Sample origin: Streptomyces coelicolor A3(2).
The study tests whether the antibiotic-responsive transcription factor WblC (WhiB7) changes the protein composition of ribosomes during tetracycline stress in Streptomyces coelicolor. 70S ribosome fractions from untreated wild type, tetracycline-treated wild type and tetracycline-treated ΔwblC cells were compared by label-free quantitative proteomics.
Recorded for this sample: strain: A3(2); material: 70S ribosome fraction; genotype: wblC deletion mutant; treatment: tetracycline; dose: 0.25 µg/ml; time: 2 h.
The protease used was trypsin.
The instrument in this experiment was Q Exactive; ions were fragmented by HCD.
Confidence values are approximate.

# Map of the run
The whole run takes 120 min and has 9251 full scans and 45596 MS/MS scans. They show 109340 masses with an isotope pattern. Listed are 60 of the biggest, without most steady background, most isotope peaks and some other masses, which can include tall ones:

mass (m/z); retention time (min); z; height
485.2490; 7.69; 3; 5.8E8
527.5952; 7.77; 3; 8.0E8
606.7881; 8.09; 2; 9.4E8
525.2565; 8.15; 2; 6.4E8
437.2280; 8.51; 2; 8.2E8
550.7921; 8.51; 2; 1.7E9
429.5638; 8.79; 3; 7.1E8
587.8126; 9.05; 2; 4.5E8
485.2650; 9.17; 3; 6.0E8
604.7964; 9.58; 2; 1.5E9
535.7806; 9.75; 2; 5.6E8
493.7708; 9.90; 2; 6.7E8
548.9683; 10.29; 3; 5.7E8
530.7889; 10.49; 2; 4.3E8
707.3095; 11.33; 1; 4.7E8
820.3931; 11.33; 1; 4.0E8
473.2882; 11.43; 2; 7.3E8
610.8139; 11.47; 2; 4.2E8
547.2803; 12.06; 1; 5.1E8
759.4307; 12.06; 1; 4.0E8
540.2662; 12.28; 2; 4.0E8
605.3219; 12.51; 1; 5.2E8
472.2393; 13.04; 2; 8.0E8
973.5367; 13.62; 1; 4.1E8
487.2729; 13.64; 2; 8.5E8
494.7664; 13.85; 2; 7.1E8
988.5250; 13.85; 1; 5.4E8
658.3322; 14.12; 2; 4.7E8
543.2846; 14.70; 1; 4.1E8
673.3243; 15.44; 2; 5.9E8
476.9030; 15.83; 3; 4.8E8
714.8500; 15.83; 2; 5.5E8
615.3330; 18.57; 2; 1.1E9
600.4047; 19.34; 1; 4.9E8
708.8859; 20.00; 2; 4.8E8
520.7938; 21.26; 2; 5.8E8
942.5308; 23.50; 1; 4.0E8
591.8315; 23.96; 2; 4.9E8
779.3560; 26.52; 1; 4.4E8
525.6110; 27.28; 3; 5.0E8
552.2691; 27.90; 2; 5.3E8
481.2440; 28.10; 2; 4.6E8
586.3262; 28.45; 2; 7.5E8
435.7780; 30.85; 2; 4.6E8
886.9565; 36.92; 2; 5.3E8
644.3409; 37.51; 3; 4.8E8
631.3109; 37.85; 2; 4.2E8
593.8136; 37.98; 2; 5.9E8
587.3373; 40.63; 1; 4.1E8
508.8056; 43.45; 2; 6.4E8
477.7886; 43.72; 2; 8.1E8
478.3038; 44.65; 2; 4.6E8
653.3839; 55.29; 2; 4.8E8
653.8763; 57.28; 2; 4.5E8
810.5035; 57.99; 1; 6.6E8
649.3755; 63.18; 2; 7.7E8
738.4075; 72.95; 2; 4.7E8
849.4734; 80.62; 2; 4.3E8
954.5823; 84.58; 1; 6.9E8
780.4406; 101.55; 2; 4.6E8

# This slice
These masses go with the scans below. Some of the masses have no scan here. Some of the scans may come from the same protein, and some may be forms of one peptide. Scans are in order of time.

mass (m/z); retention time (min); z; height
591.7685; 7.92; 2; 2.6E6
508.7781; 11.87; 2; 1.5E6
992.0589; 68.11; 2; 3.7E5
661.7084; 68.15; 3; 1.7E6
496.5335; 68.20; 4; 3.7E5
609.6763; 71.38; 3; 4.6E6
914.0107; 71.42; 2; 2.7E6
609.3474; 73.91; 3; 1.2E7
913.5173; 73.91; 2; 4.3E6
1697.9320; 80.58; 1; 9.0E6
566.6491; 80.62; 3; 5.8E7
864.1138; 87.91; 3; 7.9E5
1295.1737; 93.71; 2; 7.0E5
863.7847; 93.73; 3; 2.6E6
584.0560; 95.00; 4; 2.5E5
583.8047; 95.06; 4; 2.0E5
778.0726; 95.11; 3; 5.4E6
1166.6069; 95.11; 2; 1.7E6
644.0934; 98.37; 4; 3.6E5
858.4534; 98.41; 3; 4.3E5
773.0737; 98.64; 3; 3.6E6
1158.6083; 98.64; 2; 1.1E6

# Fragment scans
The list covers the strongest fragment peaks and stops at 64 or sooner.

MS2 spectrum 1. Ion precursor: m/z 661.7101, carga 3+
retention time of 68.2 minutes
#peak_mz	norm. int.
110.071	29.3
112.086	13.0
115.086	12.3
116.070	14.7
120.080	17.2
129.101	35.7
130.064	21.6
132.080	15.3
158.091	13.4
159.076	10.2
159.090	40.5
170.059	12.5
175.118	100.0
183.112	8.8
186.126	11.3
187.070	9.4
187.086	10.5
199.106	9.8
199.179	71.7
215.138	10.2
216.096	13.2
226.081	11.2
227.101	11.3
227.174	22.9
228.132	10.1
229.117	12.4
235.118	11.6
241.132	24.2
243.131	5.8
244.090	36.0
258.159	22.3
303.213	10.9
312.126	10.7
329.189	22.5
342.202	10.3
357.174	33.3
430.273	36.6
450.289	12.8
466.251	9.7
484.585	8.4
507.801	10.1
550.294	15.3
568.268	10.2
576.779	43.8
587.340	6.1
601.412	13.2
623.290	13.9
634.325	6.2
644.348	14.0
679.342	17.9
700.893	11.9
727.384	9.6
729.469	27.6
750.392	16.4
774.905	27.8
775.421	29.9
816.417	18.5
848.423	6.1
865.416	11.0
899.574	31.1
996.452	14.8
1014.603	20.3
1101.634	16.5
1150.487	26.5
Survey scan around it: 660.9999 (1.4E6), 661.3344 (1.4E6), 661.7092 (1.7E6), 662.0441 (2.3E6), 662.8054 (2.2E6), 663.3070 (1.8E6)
Putative peptide: LLNELLDASN(deam)GLGAAVKKR
Reliability: high
Other contenders: none found
From: Small ribosomal subunit protein uS7 (rspG, Q9L0K4)
Annotation:
112.086 imm. R-17
158.091 y1-17
175.118 y1
199.179 a2
227.174 b2
228.132 internal GLG
303.213 y2
342.202 internal LLD
357.174 internal LNE
450.289 y9^2
507.801 y10^2
601.412 y5
644.348 y13^2
700.893 y14^2
729.469 y7
899.574 y9
1014.603 y10
1101.634 y11

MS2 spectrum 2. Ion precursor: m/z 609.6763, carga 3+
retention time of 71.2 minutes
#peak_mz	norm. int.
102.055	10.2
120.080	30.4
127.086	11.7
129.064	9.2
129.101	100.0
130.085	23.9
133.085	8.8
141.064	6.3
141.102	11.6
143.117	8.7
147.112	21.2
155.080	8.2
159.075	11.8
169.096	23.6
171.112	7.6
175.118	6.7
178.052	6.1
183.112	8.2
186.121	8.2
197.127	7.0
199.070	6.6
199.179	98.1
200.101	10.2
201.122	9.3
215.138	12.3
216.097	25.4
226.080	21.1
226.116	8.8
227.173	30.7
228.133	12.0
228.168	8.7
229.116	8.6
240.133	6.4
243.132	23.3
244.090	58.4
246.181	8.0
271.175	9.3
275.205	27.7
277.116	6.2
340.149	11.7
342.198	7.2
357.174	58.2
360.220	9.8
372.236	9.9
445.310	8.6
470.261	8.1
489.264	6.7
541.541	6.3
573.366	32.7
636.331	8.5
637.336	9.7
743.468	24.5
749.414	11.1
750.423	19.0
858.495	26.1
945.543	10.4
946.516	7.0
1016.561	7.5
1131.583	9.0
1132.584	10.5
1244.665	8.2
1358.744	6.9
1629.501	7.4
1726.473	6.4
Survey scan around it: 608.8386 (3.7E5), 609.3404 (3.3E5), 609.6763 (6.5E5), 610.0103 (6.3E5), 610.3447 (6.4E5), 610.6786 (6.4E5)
Relative to scan 1, this peptide measures about 156.10 Da lighter. Shared peaks include that scan's b2. Moved by the same mass, divided by the ion's charge: that scan's y2 to 147.112 (y1 here), y5 to 445.310 (y4 here), y7 to 573.366 (y6 here), y9 to 743.468 (y8 here), y9^2 to 372.236 (y8^2 here).
Putative peptide: LLNELLDASN(deam)GLGAAVKK
Reliability: high
Other contenders: none found
From: Small ribosomal subunit protein uS7 (rspG, Q9L0K4)
Annotation:
102.055 imm. E
129.101 y1-18
130.085 y1-17
147.112 y1
199.179 a2
200.101 internal GAA
227.173 b2
228.133 internal GLG
275.205 y2
342.198 internal LLD
357.174 internal LNE
372.236 y8^2
445.310 y4
470.261 b4
573.366 y6
743.468 y8
858.495 y9
945.543 y10
1016.561 y11
1131.583 y12
1132.584 y12 M+1
1244.665 y13

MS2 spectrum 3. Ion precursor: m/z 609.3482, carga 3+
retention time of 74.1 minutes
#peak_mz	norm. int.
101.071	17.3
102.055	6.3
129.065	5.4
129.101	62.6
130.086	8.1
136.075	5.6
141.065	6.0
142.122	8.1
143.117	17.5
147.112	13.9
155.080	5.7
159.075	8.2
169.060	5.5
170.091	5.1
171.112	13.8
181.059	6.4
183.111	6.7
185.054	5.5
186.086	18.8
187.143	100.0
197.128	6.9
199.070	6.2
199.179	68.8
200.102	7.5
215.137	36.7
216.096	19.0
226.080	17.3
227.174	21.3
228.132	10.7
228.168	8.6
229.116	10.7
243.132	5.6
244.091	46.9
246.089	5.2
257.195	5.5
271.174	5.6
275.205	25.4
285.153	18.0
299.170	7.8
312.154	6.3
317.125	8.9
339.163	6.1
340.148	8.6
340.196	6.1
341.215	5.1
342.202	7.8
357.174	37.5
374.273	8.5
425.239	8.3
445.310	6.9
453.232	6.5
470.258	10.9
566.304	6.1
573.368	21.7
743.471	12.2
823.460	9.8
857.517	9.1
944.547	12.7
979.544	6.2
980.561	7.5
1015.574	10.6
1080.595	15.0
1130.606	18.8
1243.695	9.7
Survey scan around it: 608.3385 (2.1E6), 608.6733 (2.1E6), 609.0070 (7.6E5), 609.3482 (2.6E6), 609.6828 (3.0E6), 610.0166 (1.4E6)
Relative to scan 2, this peptide measures about 0.98 Da lighter. The peaks in common include scan 2's b2, b4, y1, y2, y4, y6 and y8. Moved by the same mass: scan 2's y9 to 857.517, y10 to 944.547, y11 to 1015.574, y12 to 1130.606, y13 to 1243.695.
Putative peptide: LLNELLDASNGLGAAVKK
Reliability: high
Other contenders: none found
From: Small ribosomal subunit protein uS7 (rspG, Q9L0K4)
Annotation:
102.055 imm. E
129.101 y1-18
130.086 y1-17
147.112 y1
199.179 a2
200.102 internal GAA
227.174 b2
228.132 internal GLG
257.195 y2-18
275.205 y2
285.153 internal NGL
299.170 internal GLGA
339.163 internal LNE-18
341.215 b3
342.202 internal LLD
357.174 internal LNE
374.273 y3
445.310 y4
453.232 b4-17
470.258 b4
573.368 y6
743.471 y8
857.517 y9
944.547 y10
1015.574 y11
1130.606 y12
1243.695 y13

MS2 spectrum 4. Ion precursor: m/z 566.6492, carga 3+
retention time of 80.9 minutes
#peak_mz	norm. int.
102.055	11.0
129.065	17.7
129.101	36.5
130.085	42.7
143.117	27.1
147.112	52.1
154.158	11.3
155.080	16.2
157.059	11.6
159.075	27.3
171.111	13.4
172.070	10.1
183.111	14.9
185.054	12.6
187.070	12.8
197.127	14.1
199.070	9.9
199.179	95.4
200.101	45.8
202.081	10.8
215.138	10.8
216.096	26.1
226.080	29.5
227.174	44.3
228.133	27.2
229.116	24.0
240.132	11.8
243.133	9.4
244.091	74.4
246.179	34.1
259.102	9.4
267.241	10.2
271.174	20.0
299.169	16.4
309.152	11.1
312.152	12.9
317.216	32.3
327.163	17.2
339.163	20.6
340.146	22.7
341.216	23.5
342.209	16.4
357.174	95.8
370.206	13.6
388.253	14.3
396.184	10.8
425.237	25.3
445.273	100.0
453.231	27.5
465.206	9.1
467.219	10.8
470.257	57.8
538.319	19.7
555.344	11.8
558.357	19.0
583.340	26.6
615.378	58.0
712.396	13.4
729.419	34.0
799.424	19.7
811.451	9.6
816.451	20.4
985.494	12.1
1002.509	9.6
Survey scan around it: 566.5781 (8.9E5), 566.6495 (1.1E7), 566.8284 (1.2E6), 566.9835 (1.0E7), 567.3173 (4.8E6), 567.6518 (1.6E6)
Relative to scan 3, this peptide measures about 128.10 Da lighter. Shared peaks include scan 3's b2, b3, b4 and y1. Shifted by that mass: that scan's y3 to 246.179 (y2 here), y4 to 317.216 (y3 here), y6 to 445.273 (y5 here), y8 to 615.378 (y7 here), y9 to 729.419 (y8 here).
Putative peptide: LLNELLDASNGLGAAVK
Reliability: high
Other contenders: none found
From: Small ribosomal subunit protein uS7 (rspG, Q9L0K4)
Annotation:
102.055 imm. E
129.065 internal GA
129.101 y1-18
130.085 y1-17
143.117 internal GL-28
147.112 y1
159.075 internal AS
171.111 internal GL
172.070 internal NG
187.070 internal DA
199.179 a2
200.101 internal GAA
202.081 internal SN
215.138 internal EL-28
216.096 internal NE-28
226.080 internal NE-18
227.174 b2
228.133 internal LN
229.116 internal LD
243.133 internal EL
244.091 internal NE
246.179 y2
259.102 internal SNG
299.169 internal GLGA
317.216 y3
339.163 internal LNE-18
341.216 b3
357.174 internal LNE
388.253 y4
445.273 y5
453.231 b4-17
470.257 b4
555.344 a5
558.357 y6
583.340 b5
615.378 y7
712.396 y8-17
729.419 y8
799.424 y9-17
811.451 b7
816.451 y9
985.494 y11-17
1002.509 y11

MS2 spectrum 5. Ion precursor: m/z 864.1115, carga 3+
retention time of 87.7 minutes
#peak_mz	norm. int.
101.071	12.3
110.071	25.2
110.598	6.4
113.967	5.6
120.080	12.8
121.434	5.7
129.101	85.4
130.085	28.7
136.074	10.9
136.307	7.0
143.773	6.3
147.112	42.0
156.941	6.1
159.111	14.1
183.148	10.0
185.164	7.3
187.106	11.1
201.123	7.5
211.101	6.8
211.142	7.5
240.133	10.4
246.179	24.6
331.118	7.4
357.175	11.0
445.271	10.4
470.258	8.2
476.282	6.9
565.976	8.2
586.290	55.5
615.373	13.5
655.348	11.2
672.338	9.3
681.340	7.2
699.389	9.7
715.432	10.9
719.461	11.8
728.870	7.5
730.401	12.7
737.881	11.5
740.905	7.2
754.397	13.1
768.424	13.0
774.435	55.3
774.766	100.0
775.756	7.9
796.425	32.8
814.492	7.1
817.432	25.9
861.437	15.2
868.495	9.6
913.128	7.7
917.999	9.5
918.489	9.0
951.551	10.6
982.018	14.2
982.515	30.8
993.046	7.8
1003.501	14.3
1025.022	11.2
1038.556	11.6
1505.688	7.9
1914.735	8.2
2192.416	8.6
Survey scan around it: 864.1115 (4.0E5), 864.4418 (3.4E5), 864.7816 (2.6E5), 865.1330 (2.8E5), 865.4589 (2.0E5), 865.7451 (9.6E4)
Against scan 4, this peptide measures about 892.39 Da heavier. Recurring here: that scan's y1, y2, y5 and y7.
Putative peptide: EKTM(ox)TERLLNELLDASN(deam)GLGAAVK
Reliability: fairly high
Other contenders: none found
From: Small ribosomal subunit protein uS7 (rspG, Q9L0K4)
Annotation:
129.101 y1-18
130.085 y1-17
147.112 y1
159.111 y3^2
240.133 b2-18
246.179 y2
357.175 internal LNE
445.271 y5
470.258 internal LLNE
615.373 y7
672.338 b11-18^2
681.340 b11^2
728.870 b12-18^2
730.401 y8
737.881 b12^2
817.432 y9
1003.501 y11

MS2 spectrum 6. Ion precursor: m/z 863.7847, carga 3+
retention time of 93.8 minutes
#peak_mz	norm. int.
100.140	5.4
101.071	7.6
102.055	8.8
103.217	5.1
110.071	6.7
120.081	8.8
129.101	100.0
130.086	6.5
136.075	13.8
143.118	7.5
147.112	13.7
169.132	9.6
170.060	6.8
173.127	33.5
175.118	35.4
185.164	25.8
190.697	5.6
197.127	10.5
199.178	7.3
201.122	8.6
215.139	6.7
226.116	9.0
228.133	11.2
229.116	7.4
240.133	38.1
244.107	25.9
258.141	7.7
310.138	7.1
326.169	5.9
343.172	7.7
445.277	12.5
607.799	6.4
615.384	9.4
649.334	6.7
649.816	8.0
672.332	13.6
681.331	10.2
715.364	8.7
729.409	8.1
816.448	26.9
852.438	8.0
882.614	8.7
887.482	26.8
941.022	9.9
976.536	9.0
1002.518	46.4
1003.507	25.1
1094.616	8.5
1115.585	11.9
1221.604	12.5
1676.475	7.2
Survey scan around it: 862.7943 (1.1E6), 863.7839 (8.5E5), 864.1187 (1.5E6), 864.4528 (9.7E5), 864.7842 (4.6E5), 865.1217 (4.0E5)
Compared with scan 5, the neutral mass is about 0.98 Da lighter. Shared peaks include scan 5's b11^2, y1, y5 and y7. Shifted by that mass: scan 5's y8 to 729.409, y9 to 816.448, y11 to 1002.518.
Putative peptide: EKTM(ox)TERLLNELLDASNGLGAAVK
Reliability: fairly high
Other contenders: none found
From: Small ribosomal subunit protein uS7 (rspG, Q9L0K4)
Annotation:
102.055 a1
129.101 y1-18
130.086 y1-17
147.112 y1
228.133 internal GLG
240.133 b2-18
258.141 b2
445.277 y5
607.799 b10-18^2
615.384 y7
672.332 b11-18^2
681.331 b11^2
729.409 y8
816.448 y9
887.482 y10
1002.518 y11
1115.585 y12

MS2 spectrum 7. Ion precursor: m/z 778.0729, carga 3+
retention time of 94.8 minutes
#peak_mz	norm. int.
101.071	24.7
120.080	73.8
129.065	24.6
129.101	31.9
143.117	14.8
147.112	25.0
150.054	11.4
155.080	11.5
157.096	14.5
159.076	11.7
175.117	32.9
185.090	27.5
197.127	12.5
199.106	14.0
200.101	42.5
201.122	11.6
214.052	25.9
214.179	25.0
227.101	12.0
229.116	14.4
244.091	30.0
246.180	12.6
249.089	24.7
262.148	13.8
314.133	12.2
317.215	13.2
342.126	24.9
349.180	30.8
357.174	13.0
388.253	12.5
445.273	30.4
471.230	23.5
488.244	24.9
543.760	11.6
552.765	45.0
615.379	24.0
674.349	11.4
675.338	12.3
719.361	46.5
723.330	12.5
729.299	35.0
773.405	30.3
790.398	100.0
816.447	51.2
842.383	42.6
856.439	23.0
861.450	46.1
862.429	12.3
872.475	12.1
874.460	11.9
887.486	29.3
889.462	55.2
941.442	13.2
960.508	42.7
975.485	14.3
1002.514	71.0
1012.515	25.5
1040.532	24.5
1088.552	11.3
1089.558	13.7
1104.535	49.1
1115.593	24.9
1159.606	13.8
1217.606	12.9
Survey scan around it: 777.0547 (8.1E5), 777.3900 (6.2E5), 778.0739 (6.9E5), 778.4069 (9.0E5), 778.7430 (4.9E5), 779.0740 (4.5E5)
Relative to scan 6, the neutral mass is about 257.14 Da lighter. The peaks in common include scan 6's y1, y5, y7, y9, y10, y11 and y12. Moved by the same mass, divided by the ion's charge: that scan's b11^2 to 552.765 (b9^2 here).
Putative peptide: TM(ox)TERLLNELLDASNGLGAAVK
Reliability: high
Other contenders: none found
From: Small ribosomal subunit protein uS7 (rspG, Q9L0K4)
Annotation:
129.101 y1-18
147.112 y1
185.090 b2-64
200.101 internal GAA
246.180 y2
249.089 b2
317.215 y3
357.174 internal LNE
388.253 y4
445.273 y5
488.244 b8^2
543.760 b9-18^2
552.765 b9^2
615.379 y7
816.447 y9
861.450 b7
887.486 y10
975.485 b8
1002.514 y11
1040.532 b9-64
1104.535 b9
1115.593 y12
1217.606 b10

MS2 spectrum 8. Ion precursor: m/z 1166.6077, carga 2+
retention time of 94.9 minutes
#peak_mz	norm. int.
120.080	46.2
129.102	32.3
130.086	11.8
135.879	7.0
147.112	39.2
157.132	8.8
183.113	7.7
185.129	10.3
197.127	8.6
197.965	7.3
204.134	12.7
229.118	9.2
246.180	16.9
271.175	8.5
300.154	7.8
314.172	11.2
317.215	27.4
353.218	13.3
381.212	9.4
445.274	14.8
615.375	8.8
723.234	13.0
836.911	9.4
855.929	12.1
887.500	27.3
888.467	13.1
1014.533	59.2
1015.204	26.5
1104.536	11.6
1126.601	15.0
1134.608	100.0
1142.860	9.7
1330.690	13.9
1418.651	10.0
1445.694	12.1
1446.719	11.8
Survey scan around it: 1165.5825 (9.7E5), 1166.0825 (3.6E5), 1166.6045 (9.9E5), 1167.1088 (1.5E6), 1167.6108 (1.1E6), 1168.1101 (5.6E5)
Same neutral mass as scan 7, at another charge and at about the same time. Recurring here: that scan's b9, y1, y2, y3, y5, y7 and y10.
Putative peptide: TM(ox)TERLLNELLDASNGLGAAVK
Reliability: fairly high
Other contenders: none found
From: Small ribosomal subunit protein uS7 (rspG, Q9L0K4)
Annotation:
129.102 y1-18
130.086 y1-17
147.112 y1
246.180 y2
300.154 internal LDA
317.215 y3
445.274 y5
615.375 y7
887.500 y10
1104.536 b9
1134.608 precursor-64^2
1330.690 b11
1445.694 b12

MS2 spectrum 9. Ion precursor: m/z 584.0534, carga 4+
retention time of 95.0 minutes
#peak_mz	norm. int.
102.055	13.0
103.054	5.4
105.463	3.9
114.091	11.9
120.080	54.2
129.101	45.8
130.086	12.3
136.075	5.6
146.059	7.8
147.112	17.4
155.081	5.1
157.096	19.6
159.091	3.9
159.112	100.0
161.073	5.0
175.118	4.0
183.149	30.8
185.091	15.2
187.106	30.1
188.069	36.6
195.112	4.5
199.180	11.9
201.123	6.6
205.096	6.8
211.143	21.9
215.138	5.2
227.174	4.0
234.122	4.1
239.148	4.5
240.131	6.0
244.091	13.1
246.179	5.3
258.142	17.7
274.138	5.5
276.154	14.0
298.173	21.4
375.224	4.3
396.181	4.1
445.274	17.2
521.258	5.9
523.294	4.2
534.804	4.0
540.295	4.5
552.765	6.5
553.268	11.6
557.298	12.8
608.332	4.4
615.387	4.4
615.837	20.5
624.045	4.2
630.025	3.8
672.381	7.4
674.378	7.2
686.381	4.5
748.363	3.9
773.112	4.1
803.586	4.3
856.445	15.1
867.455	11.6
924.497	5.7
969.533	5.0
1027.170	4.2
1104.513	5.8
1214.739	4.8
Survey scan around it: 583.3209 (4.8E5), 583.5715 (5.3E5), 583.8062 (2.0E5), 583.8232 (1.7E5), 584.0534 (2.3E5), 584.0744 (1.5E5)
Against scan 8, the neutral mass is about 0.98 Da heavier. The peaks in common include that scan's y1, y2 and y5.
Putative peptide: TM(ox)TERLLNELLDASN(deam)GLGAAVK
Reliability: fairly high
Other contenders: none found
From: Small ribosomal subunit protein uS7 (rspG, Q9L0K4)
Annotation:
102.055 imm. E
129.101 y1-18
130.086 y1-17
147.112 y1
159.112 y3^2
185.091 b2-64
246.179 y2
445.274 y5
552.765 b9^2
748.363 b6

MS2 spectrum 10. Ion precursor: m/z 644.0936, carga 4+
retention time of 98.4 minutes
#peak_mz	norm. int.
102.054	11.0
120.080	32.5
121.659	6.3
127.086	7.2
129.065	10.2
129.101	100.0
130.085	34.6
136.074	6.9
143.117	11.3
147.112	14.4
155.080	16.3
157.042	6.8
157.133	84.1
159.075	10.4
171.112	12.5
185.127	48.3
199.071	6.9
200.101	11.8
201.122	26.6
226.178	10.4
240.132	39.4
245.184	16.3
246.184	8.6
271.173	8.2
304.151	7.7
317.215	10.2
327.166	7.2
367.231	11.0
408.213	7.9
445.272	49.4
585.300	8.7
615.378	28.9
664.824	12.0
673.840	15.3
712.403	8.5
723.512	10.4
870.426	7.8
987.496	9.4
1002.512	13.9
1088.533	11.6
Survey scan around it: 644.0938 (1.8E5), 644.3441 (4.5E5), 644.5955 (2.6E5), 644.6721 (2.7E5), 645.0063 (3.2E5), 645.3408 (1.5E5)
Against scan 6, this peptide measures about 15.99 Da lighter. The peaks in common include scan 6's y1, y5, y7 and y11.
Putative peptide: EKTMTERLLNELLDASNGLGAAVK
Reliability: fairly high
Other contenders: none found
From: Small ribosomal subunit protein uS7 (rspG, Q9L0K4)
Annotation:
102.054 a1
129.101 y1-18
130.085 y1-17
147.112 y1
200.101 internal GAA
240.132 b2-18
317.215 y3
445.272 y5
615.378 y7
664.824 b11-17^2
1002.512 y11

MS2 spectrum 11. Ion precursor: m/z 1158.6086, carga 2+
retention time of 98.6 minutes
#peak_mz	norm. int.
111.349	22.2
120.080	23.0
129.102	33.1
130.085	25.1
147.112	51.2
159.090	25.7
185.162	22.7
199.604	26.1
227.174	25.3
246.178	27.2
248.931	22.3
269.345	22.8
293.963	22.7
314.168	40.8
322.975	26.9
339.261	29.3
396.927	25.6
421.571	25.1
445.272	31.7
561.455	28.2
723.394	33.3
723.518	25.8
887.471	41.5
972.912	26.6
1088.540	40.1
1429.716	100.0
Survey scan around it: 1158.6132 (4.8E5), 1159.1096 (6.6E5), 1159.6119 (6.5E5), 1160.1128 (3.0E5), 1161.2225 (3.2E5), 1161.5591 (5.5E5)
Compared with scan 7, the neutral mass is about 15.99 Da lighter. Shared peaks include scan 7's y1, y2 and y5. Shifted by that mass: that scan's b9 to 1088.540.
Putative peptide: TMTERLLNELLDASNGLGAAVK
Reliability: low
Other contenders: none found
From: Small ribosomal subunit protein uS7 (rspG, Q9L0K4), if the peptide is right
Annotation:
129.102 y1-18
130.085 y1-17
147.112 y1
246.178 y2
445.272 y5
1088.540 b9
1429.716 b12

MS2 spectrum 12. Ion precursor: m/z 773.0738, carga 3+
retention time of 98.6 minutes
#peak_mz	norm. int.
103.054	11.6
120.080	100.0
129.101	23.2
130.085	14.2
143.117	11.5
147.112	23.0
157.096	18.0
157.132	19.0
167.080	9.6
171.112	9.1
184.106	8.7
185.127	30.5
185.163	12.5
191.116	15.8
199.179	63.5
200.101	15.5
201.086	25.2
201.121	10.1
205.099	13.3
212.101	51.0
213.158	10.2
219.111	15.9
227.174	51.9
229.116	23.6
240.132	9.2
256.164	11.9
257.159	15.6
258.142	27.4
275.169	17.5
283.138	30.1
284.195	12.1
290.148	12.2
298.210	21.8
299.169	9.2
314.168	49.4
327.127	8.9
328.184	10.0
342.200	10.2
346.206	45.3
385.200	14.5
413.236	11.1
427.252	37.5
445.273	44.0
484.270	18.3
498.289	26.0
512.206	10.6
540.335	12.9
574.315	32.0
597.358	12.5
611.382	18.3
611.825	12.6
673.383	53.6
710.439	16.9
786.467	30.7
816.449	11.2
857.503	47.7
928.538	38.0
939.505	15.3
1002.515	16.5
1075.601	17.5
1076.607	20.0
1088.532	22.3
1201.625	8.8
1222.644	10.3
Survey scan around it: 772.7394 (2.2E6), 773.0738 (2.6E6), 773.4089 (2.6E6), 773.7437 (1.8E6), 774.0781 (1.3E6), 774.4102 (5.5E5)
Putative peptide: TMTERLLNELLDASNGLGAAVK at M+1
Reliability: medium
Other contenders: none found
From: Small ribosomal subunit protein uS7 (rspG, Q9L0K4), if the peptide is right
Annotation:
129.101 y1-18
130.085 y1-17
147.112 y1
205.099 a2
445.273 y5
816.449 y9
1002.515 y11
1088.532 b9
1201.625 b10

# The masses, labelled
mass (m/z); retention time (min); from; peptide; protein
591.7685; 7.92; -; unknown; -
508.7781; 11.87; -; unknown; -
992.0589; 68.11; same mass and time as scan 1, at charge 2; LLNELLDASN(deam)GLGAAVKKR; rspG
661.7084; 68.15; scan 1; LLNELLDASN(deam)GLGAAVKKR; rspG
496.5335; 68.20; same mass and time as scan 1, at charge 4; LLNELLDASN(deam)GLGAAVKKR; rspG
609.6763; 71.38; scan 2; LLNELLDASN(deam)GLGAAVKK; rspG
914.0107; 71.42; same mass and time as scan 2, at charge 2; LLNELLDASN(deam)GLGAAVKK; rspG
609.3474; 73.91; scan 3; LLNELLDASNGLGAAVKK; rspG
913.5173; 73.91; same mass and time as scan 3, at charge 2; LLNELLDASNGLGAAVKK; rspG
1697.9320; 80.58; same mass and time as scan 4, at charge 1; LLNELLDASNGLGAAVK; rspG
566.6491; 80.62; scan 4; LLNELLDASNGLGAAVK; rspG
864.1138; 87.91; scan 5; EKTM(ox)TERLLNELLDASN(deam)GLGAAVK; rspG
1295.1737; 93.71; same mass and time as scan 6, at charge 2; EKTM(ox)TERLLNELLDASNGLGAAVK; rspG
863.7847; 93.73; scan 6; EKTM(ox)TERLLNELLDASNGLGAAVK; rspG
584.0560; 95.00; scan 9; TM(ox)TERLLNELLDASN(deam)GLGAAVK; rspG
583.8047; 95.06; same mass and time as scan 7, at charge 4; TM(ox)TERLLNELLDASNGLGAAVK; rspG
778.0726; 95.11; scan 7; TM(ox)TERLLNELLDASNGLGAAVK; rspG
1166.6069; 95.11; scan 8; TM(ox)TERLLNELLDASNGLGAAVK; rspG
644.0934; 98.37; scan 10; EKTMTERLLNELLDASNGLGAAVK; rspG
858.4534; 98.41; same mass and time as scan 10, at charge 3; EKTMTERLLNELLDASNGLGAAVK; rspG
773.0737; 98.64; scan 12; TMTERLLNELLDASNGLGAAVK at M+1 (uncertain); rspG, if the peptide is right
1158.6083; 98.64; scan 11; TMTERLLNELLDASNGLGAAVK (uncertain); rspG, if the peptide is right

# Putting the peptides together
- Scans 1, 2, 3, 4, 5, 6, 7, 8, 9 and 10: 5 peptides of Small ribosomal subunit protein uS7 (rspG, Q9L0K4). These scans cover residues 113-138 of its 156 residues. Scans 11 and 12 may belong here too.